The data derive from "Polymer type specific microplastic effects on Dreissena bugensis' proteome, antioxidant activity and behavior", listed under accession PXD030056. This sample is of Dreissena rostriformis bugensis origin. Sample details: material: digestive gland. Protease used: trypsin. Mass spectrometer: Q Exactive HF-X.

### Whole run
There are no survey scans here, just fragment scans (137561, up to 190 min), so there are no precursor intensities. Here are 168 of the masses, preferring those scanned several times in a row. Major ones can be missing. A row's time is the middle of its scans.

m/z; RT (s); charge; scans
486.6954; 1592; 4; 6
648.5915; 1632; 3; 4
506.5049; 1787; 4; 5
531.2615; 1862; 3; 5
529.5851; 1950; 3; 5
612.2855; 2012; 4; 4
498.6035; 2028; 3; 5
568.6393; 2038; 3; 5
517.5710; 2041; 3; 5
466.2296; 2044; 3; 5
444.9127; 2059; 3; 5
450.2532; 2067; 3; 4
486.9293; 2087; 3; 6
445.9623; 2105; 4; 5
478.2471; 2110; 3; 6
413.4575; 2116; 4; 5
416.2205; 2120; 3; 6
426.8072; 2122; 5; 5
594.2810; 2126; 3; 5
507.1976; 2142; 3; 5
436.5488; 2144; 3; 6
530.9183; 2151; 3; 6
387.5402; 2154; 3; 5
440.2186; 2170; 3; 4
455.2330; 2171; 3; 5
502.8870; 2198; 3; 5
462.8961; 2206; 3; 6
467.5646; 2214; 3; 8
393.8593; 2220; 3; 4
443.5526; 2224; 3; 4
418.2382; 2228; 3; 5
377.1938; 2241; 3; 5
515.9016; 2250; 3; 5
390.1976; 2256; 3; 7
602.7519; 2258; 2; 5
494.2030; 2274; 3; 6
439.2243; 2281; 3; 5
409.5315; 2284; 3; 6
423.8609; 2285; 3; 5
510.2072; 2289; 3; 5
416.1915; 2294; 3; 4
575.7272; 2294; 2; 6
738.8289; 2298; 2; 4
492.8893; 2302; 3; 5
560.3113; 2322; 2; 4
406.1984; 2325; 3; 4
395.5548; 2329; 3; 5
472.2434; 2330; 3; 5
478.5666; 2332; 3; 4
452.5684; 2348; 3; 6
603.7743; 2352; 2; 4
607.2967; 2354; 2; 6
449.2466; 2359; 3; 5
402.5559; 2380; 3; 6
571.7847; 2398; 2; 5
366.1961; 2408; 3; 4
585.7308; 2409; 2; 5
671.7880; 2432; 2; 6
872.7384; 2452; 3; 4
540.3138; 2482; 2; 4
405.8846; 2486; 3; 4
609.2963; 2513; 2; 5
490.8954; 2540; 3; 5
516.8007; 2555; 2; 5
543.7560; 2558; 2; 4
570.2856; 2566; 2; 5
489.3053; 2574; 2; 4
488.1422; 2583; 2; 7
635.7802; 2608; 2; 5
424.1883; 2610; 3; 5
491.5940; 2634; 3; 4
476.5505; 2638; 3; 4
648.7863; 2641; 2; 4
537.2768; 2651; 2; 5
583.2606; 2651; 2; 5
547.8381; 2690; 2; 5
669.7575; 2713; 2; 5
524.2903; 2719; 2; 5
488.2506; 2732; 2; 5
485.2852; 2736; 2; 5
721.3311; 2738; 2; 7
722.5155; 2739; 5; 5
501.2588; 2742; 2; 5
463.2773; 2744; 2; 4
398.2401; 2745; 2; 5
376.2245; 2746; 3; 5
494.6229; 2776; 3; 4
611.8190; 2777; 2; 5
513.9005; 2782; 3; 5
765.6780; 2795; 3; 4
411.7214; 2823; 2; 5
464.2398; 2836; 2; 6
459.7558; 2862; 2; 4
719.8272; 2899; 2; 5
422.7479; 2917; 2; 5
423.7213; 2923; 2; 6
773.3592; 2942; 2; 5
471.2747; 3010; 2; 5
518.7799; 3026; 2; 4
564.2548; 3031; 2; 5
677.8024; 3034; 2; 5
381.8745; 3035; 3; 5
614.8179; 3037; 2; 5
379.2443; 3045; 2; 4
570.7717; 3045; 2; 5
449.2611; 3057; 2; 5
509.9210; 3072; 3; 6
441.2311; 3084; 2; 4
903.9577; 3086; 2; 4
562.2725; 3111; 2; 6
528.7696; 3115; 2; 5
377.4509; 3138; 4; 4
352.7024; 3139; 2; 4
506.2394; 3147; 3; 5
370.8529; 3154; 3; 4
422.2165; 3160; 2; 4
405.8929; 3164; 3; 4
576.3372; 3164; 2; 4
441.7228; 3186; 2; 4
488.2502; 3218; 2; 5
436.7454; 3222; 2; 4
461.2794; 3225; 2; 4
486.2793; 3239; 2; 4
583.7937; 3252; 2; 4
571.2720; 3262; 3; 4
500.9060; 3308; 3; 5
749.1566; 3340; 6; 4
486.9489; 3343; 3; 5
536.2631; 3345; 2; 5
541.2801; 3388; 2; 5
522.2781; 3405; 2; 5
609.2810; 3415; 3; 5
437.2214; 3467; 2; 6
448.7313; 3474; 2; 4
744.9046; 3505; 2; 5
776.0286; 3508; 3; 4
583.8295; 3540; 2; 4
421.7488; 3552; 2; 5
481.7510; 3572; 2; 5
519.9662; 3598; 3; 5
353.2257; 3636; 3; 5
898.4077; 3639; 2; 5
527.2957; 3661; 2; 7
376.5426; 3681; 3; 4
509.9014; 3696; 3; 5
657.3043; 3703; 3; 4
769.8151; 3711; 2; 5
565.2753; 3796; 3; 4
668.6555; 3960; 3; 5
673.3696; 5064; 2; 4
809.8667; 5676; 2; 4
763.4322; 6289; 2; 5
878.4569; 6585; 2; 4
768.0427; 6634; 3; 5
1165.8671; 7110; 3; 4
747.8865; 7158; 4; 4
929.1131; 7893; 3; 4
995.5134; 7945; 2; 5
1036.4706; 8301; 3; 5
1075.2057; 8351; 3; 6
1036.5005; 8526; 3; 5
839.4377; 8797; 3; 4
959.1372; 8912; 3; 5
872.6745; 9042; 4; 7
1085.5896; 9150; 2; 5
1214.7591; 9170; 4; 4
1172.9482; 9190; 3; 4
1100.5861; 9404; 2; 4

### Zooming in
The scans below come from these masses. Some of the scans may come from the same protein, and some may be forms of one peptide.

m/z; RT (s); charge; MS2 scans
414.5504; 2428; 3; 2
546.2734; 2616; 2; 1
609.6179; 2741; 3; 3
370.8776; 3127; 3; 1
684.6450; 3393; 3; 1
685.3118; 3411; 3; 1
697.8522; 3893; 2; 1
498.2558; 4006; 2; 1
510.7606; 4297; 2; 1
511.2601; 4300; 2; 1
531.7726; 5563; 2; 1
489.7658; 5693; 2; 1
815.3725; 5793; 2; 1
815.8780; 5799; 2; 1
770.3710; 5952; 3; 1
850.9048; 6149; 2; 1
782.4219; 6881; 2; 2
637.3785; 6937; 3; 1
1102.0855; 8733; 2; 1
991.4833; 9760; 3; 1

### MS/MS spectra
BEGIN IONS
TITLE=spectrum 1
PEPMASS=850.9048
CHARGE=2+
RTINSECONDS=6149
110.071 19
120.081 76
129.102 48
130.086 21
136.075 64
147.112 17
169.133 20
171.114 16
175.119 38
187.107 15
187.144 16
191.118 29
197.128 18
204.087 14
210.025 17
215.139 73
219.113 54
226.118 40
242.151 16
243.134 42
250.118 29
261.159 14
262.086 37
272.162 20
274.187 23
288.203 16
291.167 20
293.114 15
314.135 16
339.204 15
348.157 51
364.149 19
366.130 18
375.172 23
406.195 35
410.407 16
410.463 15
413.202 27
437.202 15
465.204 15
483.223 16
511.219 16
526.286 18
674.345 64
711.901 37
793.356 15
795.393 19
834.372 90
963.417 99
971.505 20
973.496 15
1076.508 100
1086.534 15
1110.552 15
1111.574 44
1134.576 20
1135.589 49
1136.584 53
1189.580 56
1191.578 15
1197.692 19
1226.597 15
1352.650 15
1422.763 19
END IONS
Proposed sequence: FAEYLLEC[Carbamidomethyl]PSSEVR via the M+1 peak
Estimated confidence: confident
Next best: none
From: ubiquitinyl hydrolase 1 (DPMN_141153, A0A9D4GCV2, Dreissena polymorpha)
Fragment matches:
175.12,y1
274.19,y2
674.35,y6
834.37,y7
963.42,y8
1076.51,y9
1189.58,y10
1352.65,y11
219.11,b2
348.16,b3
511.22,b4
191.12,a2
483.22,a4
364.15,AEY internal
406.20,EYL internal
120.08,F immonium
136.08,Y immonium

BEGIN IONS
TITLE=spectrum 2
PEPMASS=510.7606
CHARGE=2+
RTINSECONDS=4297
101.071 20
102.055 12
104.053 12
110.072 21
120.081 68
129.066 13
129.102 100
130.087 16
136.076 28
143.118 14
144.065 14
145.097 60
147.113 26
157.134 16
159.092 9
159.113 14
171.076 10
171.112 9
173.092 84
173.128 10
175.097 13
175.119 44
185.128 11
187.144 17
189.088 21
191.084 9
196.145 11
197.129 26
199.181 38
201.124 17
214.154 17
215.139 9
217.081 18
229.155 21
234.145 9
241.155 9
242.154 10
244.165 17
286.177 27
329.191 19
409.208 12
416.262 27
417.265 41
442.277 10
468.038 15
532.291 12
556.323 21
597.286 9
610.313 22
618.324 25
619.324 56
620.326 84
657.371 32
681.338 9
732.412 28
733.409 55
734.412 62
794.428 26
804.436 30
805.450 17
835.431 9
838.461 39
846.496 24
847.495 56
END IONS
Proposed sequence: DTFTNLGPR
Estimated confidence: fairly confident
Next best: none
From: ubiquitinyl hydrolase 1 (DPMN_141153, A0A9D4GCV2, Dreissena polymorpha)
Fragment matches:
175.12,y1
329.19,y3
442.28,y4
556.32,y5
657.37,y6
804.44,y7
217.08,b2
189.09,a2
120.08,F immonium

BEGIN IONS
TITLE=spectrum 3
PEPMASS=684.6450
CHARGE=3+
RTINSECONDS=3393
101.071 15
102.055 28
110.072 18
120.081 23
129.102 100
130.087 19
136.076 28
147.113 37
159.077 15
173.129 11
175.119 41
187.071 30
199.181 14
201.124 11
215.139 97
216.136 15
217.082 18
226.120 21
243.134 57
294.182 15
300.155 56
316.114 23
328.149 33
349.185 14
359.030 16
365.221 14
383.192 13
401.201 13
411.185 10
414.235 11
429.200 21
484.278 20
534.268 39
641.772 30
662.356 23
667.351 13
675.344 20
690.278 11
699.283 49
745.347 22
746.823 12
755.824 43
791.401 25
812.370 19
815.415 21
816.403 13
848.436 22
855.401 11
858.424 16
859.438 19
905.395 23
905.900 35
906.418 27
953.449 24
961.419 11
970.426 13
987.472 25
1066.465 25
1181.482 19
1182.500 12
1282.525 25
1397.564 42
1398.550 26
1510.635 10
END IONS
Proposed sequence: IEGEIIDTDC[Carbamidomethyl]DEKGQSSR
Estimated confidence: confident
Next best: none
From: ubiquitinyl hydrolase 1 (DPMN_141153, A0A9D4GCV2, Dreissena polymorpha)
Fragment matches:
175.12,y1
349.19,y3
534.27,y5
662.36,y6
791.40,y7
906.42,y8
1066.47,y9
1181.48,y10
1282.53,y11
641.77,y11²⁺
1397.56,y12
699.28,y12²⁺
1510.64,y13
755.82,y13²⁺
812.37,y14²⁺
905.40,y16²⁺
243.13,b2
300.16,b3
429.20,b4
690.28,y12-H2O²⁺
746.82,y13-H2O²⁺
961.42,y17-NH3²⁺
411.19,b4-H2O
215.14,a2
401.20,a4
159.08,EG-CO internal
187.07,EG internal
217.08,DT internal
316.11,EGE internal
101.07,Q immonium
102.06,E immonium
905.90,y16²⁺ iso1

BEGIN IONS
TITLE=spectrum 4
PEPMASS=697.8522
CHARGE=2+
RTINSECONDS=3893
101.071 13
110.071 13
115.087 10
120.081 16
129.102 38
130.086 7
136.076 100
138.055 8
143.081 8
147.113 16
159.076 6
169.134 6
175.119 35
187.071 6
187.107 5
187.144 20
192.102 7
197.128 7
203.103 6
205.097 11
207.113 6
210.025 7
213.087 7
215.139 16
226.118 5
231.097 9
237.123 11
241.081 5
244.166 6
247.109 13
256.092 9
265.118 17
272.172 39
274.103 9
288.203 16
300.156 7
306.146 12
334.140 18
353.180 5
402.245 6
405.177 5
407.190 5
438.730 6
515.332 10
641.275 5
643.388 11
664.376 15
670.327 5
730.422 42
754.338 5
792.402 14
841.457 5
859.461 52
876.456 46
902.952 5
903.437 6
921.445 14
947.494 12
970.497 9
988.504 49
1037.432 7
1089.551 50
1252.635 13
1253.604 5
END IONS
Proposed sequence: AAYTEESQNIIR
Estimated confidence: confident
Next best: none
From: ODAD1 central coiled coil region domain-containing protein (DPMN_123013, A0A9D4GPJ9, Dreissena polymorpha)
Fragment matches:
175.12,y1
288.20,y2
515.33,y4
643.39,y5
730.42,y6
859.46,y7
988.50,y8
1089.55,y9
143.08,b2
306.15,b3
407.19,b4
841.46,y7-H2O
970.50,y8-H2O
115.09,a2
203.10,TE-CO internal
213.09,TE-H2O internal
231.10,TE internal
237.12,YT-CO internal
247.11,YT-H2O internal
265.12,YT internal
101.07,Q immonium
136.08,Y immonium

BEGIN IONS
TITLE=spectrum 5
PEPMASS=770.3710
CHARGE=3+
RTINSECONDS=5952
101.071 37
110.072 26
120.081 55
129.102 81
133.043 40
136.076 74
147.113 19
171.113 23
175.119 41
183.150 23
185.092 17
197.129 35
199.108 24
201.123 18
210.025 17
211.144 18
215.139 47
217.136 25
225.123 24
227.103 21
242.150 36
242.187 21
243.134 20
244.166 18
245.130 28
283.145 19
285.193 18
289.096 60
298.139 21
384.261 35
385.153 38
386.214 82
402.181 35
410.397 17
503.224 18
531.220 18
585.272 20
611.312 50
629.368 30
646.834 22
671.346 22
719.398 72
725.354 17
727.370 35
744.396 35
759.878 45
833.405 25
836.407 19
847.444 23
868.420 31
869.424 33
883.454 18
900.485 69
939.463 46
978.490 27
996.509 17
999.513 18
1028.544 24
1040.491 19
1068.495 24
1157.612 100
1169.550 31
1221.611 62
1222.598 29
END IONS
Proposed sequence: EIC[Carbamidomethyl]QLFPEAPQNYPHVPNR
Estimated confidence: fairly confident
Next best: none
From: ubiquitinyl hydrolase 1 (DPMN_141153, A0A9D4GCV2, Dreissena polymorpha)
Fragment matches:
175.12,y1
386.21,y3
719.40,y6
996.51,y8
1221.61,y10
611.31,y10²⁺
646.83,y11²⁺
759.88,y13²⁺
833.41,y14²⁺
243.13,b2
531.22,b4
225.12,b2-H2O
385.15,b3-H2O
215.14,a2
298.14,PEA internal
402.18,IC[Carbamidomethyl]Q internal
503.22,PQNY internal
101.07,Q immonium
110.07,H immonium
120.08,F immonium
133.04,C(cam) immonium
136.08,Y immonium

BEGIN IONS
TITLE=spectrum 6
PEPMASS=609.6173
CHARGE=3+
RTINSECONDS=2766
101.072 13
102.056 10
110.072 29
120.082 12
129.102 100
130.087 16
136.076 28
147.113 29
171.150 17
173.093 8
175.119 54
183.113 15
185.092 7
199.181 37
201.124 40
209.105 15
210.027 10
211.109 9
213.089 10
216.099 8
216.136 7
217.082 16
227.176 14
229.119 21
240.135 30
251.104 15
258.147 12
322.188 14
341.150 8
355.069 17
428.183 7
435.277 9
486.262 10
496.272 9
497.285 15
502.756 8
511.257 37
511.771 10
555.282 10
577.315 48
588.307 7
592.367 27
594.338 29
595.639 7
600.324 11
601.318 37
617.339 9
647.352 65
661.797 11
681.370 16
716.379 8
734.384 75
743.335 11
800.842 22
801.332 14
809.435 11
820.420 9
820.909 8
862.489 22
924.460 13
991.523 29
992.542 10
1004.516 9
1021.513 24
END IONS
Proposed sequence: ILDYSC[Carbamidomethyl]SQQDRDAQK
Estimated confidence: fairly confident
Next best: none
From: ubiquitinyl hydrolase 1 (DPMN_141153, A0A9D4GCV2, Dreissena polymorpha)
Fragment matches:
147.11,y1
617.34,y5
661.80,y11²⁺
743.34,y12²⁺
800.84,y13²⁺
227.18,b2
129.10,y1-H2O
130.09,y1-NH3
258.15,y2-NH3
600.32,y5-NH3
199.18,a2
101.07,Q immonium
136.08,Y immonium

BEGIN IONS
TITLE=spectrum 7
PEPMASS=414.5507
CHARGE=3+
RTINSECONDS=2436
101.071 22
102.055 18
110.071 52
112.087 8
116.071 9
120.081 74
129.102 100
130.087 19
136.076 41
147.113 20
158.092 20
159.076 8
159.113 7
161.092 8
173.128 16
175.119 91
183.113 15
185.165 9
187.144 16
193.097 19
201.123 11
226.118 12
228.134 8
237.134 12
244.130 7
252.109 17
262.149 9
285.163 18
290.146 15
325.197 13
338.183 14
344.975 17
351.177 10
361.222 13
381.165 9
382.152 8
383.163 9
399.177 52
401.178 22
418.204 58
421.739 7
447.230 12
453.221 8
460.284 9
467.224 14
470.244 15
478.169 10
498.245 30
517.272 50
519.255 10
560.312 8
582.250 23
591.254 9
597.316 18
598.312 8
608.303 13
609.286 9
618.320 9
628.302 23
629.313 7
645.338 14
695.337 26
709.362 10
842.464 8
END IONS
Proposed sequence: FNHVVQVQDR
Estimated confidence: confident
Next best: none
From: ubiquitinyl hydrolase 1 (DPMN_141153, A0A9D4GCV2, Dreissena polymorpha)
Fragment matches:
175.12,y1
290.15,y2
418.20,y3
517.27,y4
645.34,y5
399.18,b3
498.25,b4
597.32,b5
158.09,y1-NH3
401.18,y3-NH3
628.30,y5-NH3
381.17,b3-H2O
382.15,b3-NH3
228.13,VQ internal
237.13,HV internal
252.11,NH internal
351.18,NHV internal
101.07,Q immonium
110.07,H immonium
112.09,R-NH3 immonium
120.08,F immonium

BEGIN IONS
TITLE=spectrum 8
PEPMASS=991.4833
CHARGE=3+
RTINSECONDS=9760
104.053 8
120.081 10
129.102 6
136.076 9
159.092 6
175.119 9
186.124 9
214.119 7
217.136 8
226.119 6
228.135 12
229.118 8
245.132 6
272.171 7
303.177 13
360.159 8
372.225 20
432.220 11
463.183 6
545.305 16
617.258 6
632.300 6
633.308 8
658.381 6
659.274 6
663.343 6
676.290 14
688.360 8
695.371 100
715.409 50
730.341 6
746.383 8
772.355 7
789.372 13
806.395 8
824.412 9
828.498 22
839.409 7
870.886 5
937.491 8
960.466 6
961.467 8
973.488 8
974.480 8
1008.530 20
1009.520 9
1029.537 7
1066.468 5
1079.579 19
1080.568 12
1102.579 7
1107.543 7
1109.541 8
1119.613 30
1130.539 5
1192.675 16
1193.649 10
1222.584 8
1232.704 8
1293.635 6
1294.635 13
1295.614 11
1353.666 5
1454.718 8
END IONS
Proposed sequence: AAIDDMLGAAHGVTDGNMIQYLGIIEQR
Estimated confidence: fairly confident
Next best: none
From: ODAD1 central coiled coil region domain-containing protein (DPMN_123013, A0A9D4GPJ9, Dreissena polymorpha)
Fragment matches:
175.12,y1
303.18,y2
432.22,y3
545.31,y4
658.38,y5
715.41,y6
828.50,y7
1119.61,y9
1232.70,y10
617.26,b6
730.34,b7
1222.58,b13
870.89,b18²⁺
1102.58,y9-NH3
360.16,DML internal
104.05,M immonium
136.08,Y immonium

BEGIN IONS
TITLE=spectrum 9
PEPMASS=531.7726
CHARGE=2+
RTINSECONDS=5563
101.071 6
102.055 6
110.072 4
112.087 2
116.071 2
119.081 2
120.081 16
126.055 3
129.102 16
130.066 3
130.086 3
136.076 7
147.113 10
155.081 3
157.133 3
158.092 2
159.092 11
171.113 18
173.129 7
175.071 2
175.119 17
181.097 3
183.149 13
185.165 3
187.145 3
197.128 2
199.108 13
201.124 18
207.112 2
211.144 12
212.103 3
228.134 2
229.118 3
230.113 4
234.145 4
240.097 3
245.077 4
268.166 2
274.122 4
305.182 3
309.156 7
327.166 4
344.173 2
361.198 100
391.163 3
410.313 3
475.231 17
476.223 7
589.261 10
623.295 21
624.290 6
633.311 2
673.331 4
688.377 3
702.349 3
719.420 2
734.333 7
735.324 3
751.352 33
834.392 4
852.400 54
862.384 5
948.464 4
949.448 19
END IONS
Proposed sequence: no confident match

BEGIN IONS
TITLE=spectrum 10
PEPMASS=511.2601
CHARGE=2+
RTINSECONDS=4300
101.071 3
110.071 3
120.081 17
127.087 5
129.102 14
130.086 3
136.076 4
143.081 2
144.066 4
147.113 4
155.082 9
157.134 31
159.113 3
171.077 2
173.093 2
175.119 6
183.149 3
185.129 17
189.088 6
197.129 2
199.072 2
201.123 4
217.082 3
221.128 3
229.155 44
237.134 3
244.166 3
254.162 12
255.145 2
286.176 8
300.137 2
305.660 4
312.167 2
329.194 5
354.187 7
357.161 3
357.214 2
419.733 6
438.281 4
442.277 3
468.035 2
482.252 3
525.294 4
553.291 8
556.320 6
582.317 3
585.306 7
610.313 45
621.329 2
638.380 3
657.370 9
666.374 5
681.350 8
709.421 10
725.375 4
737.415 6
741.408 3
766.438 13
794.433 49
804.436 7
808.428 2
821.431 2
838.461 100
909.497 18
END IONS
Proposed sequence: DTFTNLGPR via the M+1 peak
Estimated confidence: fairly confident
Next best: none
From: ubiquitinyl hydrolase 1 (DPMN_141153, A0A9D4GCV2, Dreissena polymorpha)
Fragment matches:
175.12,y1
329.19,y3
442.28,y4
556.32,y5
657.37,y6
804.44,y7
217.08,b2
254.16,y2-H2O
255.15,y2-NH3
312.17,y3-NH3
199.07,b2-H2O
189.09,a2
120.08,F immonium

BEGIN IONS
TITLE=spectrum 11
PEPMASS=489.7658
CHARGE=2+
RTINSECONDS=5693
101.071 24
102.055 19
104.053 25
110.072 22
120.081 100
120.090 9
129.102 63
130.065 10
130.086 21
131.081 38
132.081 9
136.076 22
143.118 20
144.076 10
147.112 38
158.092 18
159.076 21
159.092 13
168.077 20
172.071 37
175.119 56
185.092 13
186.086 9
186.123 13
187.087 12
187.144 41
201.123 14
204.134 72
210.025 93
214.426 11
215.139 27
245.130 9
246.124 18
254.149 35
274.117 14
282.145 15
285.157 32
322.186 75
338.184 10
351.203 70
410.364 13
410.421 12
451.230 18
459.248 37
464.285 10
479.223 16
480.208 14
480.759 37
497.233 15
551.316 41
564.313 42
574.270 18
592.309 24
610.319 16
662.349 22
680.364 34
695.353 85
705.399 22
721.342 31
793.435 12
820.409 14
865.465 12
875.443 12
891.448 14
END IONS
Proposed sequence: QGIESLFGK
Estimated confidence: confident
Next best: none
From: ODAD1 central coiled coil region domain-containing protein (DPMN_123013, A0A9D4GPJ9, Dreissena polymorpha)
Fragment matches:
147.11,y1
204.13,y2
351.20,y3
464.29,y4
551.32,y5
680.36,y6
793.44,y7
186.09,b2
129.10,y1-H2O
130.09,y1-NH3
186.12,y2-H2O
662.35,y6-H2O
168.08,b2-H2O
282.15,b3-NH3
497.23,b5-H2O
610.32,b6-H2O
101.07,a1
158.09,a2
480.76,prec-H2O²⁺
102.06,E immonium
120.08,F immonium

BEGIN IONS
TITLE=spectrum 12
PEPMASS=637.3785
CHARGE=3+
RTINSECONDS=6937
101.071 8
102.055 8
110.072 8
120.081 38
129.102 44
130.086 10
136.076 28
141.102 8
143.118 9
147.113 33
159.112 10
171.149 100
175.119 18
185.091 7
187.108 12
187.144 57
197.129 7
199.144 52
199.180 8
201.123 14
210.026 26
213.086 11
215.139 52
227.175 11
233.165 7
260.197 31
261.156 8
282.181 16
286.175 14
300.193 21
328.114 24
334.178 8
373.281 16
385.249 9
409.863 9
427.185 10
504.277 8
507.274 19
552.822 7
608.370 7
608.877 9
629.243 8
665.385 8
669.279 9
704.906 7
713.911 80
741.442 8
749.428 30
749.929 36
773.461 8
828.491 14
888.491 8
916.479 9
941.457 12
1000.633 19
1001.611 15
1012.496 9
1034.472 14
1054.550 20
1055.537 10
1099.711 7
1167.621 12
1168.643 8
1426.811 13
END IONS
Proposed sequence: VVTLAPDDVSDKAIILLK
Estimated confidence: confident
Next best: none
From: ubiquitinyl hydrolase 1 (DPMN_141153, A0A9D4GCV2, Dreissena polymorpha)
Fragment matches:
147.11,y1
260.20,y2
373.28,y3
187.14,y3²⁺
1000.63,y9
1099.71,y10
665.39,y12²⁺
1426.81,y13
713.91,y13²⁺
749.43,y14²⁺
199.14,b2
300.19,b3
129.10,y1-H2O
130.09,y1-NH3
704.91,y13-H2O²⁺
282.18,b3-H2O
171.15,a2
159.11,VS-CO internal
185.09,PD-CO internal
187.11,VS internal
197.13,TL-H2O internal
199.18,II-CO internal
201.12,VT internal
213.09,PD internal
215.14,TL internal
227.18,II internal
286.18,TLA internal
328.11,PDD internal
427.19,PDDV internal
629.24,PDDVSD internal
749.93,y14²⁺ iso1

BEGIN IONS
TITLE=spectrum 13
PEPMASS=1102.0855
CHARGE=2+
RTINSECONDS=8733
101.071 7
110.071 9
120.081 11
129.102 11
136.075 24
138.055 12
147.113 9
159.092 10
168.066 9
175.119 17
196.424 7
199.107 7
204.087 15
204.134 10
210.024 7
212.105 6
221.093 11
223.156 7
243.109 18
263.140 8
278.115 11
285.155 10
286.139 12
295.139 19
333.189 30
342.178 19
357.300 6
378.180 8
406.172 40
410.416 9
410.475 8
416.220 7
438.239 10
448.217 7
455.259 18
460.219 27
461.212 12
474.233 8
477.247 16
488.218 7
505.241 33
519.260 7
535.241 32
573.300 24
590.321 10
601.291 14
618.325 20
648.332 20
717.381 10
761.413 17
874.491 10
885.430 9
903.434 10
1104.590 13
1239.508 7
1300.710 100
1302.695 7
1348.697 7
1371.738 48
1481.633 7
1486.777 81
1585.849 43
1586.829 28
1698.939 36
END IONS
Proposed sequence: no confident match

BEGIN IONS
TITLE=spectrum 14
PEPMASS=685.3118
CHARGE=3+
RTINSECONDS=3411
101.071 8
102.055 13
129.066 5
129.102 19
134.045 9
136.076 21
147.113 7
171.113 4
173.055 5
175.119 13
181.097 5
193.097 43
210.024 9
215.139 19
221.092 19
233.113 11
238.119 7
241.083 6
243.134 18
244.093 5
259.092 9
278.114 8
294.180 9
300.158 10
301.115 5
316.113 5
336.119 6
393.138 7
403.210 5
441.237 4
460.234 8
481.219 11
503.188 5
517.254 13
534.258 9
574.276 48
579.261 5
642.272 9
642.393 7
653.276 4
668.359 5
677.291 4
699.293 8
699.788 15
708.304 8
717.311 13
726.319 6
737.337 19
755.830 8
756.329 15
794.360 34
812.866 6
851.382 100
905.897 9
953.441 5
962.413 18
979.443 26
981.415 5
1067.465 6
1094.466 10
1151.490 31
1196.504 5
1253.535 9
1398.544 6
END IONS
Proposed sequence: IEGEIIDTDC[Carbamidomethyl]DEKGQ[Deamidated]SSR via the M+1 peak
Estimated confidence: tentative
Next best: IEGEIIDTDC[Carbamidomethyl]DEKGQSSR via the M+2 peak [doubtful]
Either deamidation, or the instrument picked a heavier isotope.
From: ubiquitinyl hydrolase 1 (DPMN_141153, A0A9D4GCV2, Dreissena polymorpha), if the peptide is right
Fragment matches (best match):
175.12,y1
1067.47,y9
642.27,y11²⁺
1398.54,y12
699.79,y12²⁺
756.33,y13²⁺
812.87,y14²⁺
905.90,y16²⁺
243.13,b2
300.16,b3
215.14,a2
102.06,E immonium

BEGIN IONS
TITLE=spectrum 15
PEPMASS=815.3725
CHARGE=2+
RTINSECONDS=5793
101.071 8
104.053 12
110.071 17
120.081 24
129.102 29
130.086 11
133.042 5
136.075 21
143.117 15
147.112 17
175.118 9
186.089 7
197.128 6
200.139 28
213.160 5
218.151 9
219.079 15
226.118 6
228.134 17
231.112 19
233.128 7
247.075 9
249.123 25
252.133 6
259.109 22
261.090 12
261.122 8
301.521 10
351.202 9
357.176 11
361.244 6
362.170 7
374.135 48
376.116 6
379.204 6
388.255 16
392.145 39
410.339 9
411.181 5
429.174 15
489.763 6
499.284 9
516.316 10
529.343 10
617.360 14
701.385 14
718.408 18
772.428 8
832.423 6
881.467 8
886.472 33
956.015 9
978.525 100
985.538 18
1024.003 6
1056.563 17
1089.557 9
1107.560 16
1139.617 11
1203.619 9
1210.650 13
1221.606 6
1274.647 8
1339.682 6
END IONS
Proposed sequence: EFDMEPYTTQGLAK
Estimated confidence: confident
Next best: none
From: ubiquitinyl hydrolase 1 (DPMN_141153, A0A9D4GCV2, Dreissena polymorpha)
Fragment matches:
147.11,y1
218.15,y2
388.26,y4
516.32,y5
617.36,y6
718.41,y7
881.47,y8
978.53,y9
489.76,y9²⁺
1107.56,y10
392.15,b3
129.10,y1-H2O
130.09,y1-NH3
200.14,y2-H2O
499.28,y5-NH3
701.39,y7-NH3
351.20,y7-NH3²⁺
1089.56,y10-H2O
259.11,b2-H2O
374.14,b3-H2O
249.12,a2
186.09,QG internal
219.08,DM-CO internal
233.13,PY-CO internal
247.08,DM internal
261.09,ME internal
261.12,PY internal
362.17,PYT internal
376.12,DME internal
101.07,Q immonium
104.05,M immonium
120.08,F immonium
136.08,Y immonium

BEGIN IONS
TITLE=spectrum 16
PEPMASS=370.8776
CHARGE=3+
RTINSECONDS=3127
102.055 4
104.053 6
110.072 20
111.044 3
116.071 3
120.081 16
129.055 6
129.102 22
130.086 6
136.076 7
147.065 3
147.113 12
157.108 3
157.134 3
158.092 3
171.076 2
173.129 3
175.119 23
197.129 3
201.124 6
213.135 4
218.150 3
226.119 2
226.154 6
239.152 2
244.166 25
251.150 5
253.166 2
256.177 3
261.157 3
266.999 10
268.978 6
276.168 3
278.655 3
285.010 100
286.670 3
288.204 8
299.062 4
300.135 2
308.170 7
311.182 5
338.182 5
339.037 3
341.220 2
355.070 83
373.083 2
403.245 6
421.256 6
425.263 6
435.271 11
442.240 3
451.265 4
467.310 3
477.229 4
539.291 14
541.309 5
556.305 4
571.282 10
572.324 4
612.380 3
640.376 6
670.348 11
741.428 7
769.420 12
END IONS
Proposed sequence: RPGIDHFLR
Estimated confidence: confident
Next best: none
From: FCP1 homology domain-containing protein (DPMN_094468, A0A9D4L635, Dreissena polymorpha)
Fragment matches:
175.12,y1
288.20,y2
435.27,y3
572.32,y4
286.67,y4²⁺
311.18,b3
539.29,b5
157.11,y1-H2O
158.09,y1-NH3
110.07,H immonium
120.08,F immonium

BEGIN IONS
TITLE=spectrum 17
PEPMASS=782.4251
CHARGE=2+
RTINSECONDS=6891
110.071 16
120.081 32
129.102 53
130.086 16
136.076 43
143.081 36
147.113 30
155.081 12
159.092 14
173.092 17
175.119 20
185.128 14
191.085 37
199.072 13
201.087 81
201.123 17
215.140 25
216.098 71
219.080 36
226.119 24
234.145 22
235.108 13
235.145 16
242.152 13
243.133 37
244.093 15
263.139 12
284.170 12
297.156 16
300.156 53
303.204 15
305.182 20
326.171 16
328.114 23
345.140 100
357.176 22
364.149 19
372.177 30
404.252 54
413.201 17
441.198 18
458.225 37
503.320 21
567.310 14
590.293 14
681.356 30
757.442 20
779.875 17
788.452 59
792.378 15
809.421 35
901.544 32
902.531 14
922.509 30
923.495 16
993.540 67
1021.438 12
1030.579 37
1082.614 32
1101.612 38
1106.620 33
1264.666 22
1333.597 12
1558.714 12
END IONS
Proposed sequence: TNELLAIQNYVASK
Estimated confidence: confident
Next best: none
From: ODAD1 central coiled coil region domain-containing protein (DPMN_123013, A0A9D4GPJ9, Dreissena polymorpha)
Fragment matches:
147.11,y1
234.15,y2
305.18,y3
404.25,y4
567.31,y5
681.36,y6
809.42,y7
922.51,y8
993.54,y9
1106.62,y10
216.10,b2
345.14,b3
458.23,b4
129.10,y1-H2O
130.09,y1-NH3
199.07,b2-NH3
328.11,b3-NH3
441.20,b4-NH3
357.18,NEL internal
136.08,Y immonium
Likely also present: AEVYAELGEVVTGVK [z=2] - b2 201.09, b3 300.16, y3 303.20, y5 503.32, y8 788.45, y10 1030.58, y11 1101.61

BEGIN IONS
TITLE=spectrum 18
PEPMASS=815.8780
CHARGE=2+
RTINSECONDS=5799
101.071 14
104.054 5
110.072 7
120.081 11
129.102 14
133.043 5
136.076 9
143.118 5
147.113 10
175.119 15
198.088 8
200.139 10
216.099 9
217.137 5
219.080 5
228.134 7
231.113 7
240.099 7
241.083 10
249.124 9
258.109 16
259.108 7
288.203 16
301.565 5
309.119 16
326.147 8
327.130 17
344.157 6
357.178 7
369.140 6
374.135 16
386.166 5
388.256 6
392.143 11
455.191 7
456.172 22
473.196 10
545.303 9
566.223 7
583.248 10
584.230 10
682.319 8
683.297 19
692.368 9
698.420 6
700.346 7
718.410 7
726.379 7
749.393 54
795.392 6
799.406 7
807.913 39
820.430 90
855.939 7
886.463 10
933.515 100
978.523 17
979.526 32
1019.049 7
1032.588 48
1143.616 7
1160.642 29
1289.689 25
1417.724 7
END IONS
Proposed sequence: EFDMEPYTTQGLAK via the M+1 peak
Estimated confidence: fairly confident
Next best: none
From: ubiquitinyl hydrolase 1 (DPMN_141153, A0A9D4GCV2, Dreissena polymorpha)
Fragment matches:
147.11,y1
388.26,y4
718.41,y7
978.52,y9
392.14,b3
129.10,y1-H2O
200.14,y2-H2O
259.11,b2-H2O
374.14,b3-H2O
249.12,a2
101.07,Q immonium
104.05,M immonium
120.08,F immonium
136.08,Y immonium
979.53,y9 iso1

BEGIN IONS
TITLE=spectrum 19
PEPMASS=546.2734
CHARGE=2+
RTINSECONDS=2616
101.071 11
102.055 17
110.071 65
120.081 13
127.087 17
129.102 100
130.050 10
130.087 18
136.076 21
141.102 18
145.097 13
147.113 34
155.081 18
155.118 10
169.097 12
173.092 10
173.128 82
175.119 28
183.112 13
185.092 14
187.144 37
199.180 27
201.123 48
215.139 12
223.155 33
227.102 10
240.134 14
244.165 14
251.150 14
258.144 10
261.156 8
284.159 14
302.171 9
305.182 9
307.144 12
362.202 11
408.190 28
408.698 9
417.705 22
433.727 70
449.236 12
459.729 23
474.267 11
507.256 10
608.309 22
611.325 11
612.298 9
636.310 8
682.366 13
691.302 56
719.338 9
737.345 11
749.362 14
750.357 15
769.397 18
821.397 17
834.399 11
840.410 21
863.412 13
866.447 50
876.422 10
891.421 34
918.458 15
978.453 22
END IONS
Proposed sequence: TVTVPC[Carbamidomethyl]ESAK
Estimated confidence: confident
Next best: none
From: Uncharacterized protein (DPMN_035617, A0A9D4RKR2, Dreissena polymorpha)
Fragment matches:
147.11,y1
305.18,y3
691.30,y6
891.42,y8
201.12,b2
302.17,b3
129.10,y1-H2O
130.09,y1-NH3
183.11,b2-H2O
284.16,b3-H2O
173.13,a2
102.06,E immonium
Likely also present: LLPSAHAVER [z=2] - y1 175.12, y4 474.27, y5 611.33, y6 682.37, y7 769.40, y8 866.45

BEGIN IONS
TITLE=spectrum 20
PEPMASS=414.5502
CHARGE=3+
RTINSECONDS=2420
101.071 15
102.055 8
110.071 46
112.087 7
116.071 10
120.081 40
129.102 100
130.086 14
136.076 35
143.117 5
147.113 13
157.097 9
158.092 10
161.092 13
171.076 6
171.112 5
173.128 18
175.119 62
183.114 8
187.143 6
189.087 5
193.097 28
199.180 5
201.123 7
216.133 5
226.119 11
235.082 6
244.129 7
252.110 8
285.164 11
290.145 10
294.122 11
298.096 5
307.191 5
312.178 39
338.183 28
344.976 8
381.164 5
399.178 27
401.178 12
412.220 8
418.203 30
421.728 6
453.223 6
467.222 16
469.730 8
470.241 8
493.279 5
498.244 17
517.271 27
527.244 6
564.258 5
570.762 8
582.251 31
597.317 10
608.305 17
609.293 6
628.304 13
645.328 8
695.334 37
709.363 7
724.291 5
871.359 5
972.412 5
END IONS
The same precursor as scan 7 and at about the same time. The peaks in common include scan 7's b3, b4, b5, y1, y2, y3, y4 and y5.
Proposed sequence: FNHVVQVQDR
Estimated confidence: confident
Next best: none
From: ubiquitinyl hydrolase 1 (DPMN_141153, A0A9D4GCV2, Dreissena polymorpha)
Fragment matches:
175.12,y1
290.15,y2
418.20,y3
517.27,y4
645.33,y5
399.18,b3
498.24,b4
597.32,b5
158.09,y1-NH3
401.18,y3-NH3
628.30,y5-NH3
381.16,b3-H2O
101.07,Q immonium
110.07,H immonium
112.09,R-NH3 immonium
120.08,F immonium

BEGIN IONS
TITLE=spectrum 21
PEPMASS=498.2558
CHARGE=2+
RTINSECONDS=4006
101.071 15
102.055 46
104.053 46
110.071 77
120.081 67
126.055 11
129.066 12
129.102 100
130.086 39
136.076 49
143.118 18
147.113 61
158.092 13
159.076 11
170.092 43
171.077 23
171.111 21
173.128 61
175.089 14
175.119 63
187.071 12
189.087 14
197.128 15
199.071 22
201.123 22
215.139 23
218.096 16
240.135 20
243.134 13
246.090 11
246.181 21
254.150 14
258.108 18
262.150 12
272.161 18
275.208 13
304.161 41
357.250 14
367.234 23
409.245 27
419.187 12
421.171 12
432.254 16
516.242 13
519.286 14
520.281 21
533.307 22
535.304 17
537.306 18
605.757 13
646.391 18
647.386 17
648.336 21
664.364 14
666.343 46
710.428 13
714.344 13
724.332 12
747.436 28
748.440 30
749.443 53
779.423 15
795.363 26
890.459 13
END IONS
Proposed sequence: ESLEQYVK
Estimated confidence: confident
Next best: none
From: ubiquitinyl hydrolase 1 (DPMN_141153, A0A9D4GCV2, Dreissena polymorpha)
Fragment matches:
147.11,y1
246.18,y2
409.25,y3
537.31,y4
666.34,y5
779.42,y6
129.10,y1-H2O
130.09,y1-NH3
520.28,y4-NH3
648.34,y5-H2O
199.07,b2-H2O
102.06,a1
189.09,a2
421.17,EQY internal
101.07,Q immonium
136.08,Y immonium

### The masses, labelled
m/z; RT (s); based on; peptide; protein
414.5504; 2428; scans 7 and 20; FNHVVQVQDR; ubiquitinyl hydrolase 1 (A0A9D4GCV2)
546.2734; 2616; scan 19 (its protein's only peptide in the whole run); TVTVPC[Carbamidomethyl]ESAK; Uncharacterized protein (A0A9D4RKR2) (rests on one peptide)
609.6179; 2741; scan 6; ILDYSC[Carbamidomethyl]SQQDRDAQK; ubiquitinyl hydrolase 1 (A0A9D4GCV2)
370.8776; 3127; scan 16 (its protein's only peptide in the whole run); RPGIDHFLR; FCP1 homology domain-containing protein (A0A9D4L635) (rests on one peptide)
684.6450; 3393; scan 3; IEGEIIDTDC[Carbamidomethyl]DEKGQSSR; ubiquitinyl hydrolase 1 (A0A9D4GCV2)
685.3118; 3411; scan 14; IEGEIIDTDC[Carbamidomethyl]DEKGQ[Deamidated]SSR via the M+1 peak (only a guess); ubiquitinyl hydrolase 1 (A0A9D4GCV2), if the peptide is right
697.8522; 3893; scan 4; AAYTEESQNIIR; ODAD1 central coiled coil region domain-containing protein (A0A9D4GPJ9)
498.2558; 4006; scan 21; ESLEQYVK; ubiquitinyl hydrolase 1 (A0A9D4GCV2)
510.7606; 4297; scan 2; DTFTNLGPR; ubiquitinyl hydrolase 1 (A0A9D4GCV2)
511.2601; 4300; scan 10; DTFTNLGPR via the M+1 peak; ubiquitinyl hydrolase 1 (A0A9D4GCV2)
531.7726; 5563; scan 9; unknown; -
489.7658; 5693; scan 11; QGIESLFGK; ODAD1 central coiled coil region domain-containing protein (A0A9D4GPJ9)
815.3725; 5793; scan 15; EFDMEPYTTQGLAK; ubiquitinyl hydrolase 1 (A0A9D4GCV2)
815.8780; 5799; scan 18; EFDMEPYTTQGLAK via the M+1 peak; ubiquitinyl hydrolase 1 (A0A9D4GCV2)
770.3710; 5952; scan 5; EIC[Carbamidomethyl]QLFPEAPQNYPHVPNR; ubiquitinyl hydrolase 1 (A0A9D4GCV2)
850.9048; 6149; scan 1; FAEYLLEC[Carbamidomethyl]PSSEVR via the M+1 peak; ubiquitinyl hydrolase 1 (A0A9D4GCV2)
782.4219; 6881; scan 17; TNELLAIQNYVASK; ODAD1 central coiled coil region domain-containing protein (A0A9D4GPJ9)
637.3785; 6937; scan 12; VVTLAPDDVSDKAIILLK; ubiquitinyl hydrolase 1 (A0A9D4GCV2)
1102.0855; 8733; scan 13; unknown; -
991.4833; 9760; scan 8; AAIDDMLGAAHGVTDGNMIQYLGIIEQR; ODAD1 central coiled coil region domain-containing protein (A0A9D4GPJ9)

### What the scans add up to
- Scans 1, 2, 3, 5, 6, 7, 10, 12, 15, 18, 20 and 21: 9 peptides of ubiquitinyl hydrolase 1 (DPMN_141153, A0A9D4GCV2, Dreissena polymorpha). These scans cover residues 556-570, 596-614, 670-679, 800-826, 1754-1761, 1823-1854 and 2089-2102 of its 2545 residues. Scan 14 may belong here too.
- Scans 4, 8, 11 and 17: 4 peptides of ODAD1 central coiled coil region domain-containing protein (DPMN_123013, A0A9D4GPJ9, Dreissena polymorpha). These scans cover residues 39-50, 408-416 and 422-463 of its 553 residues.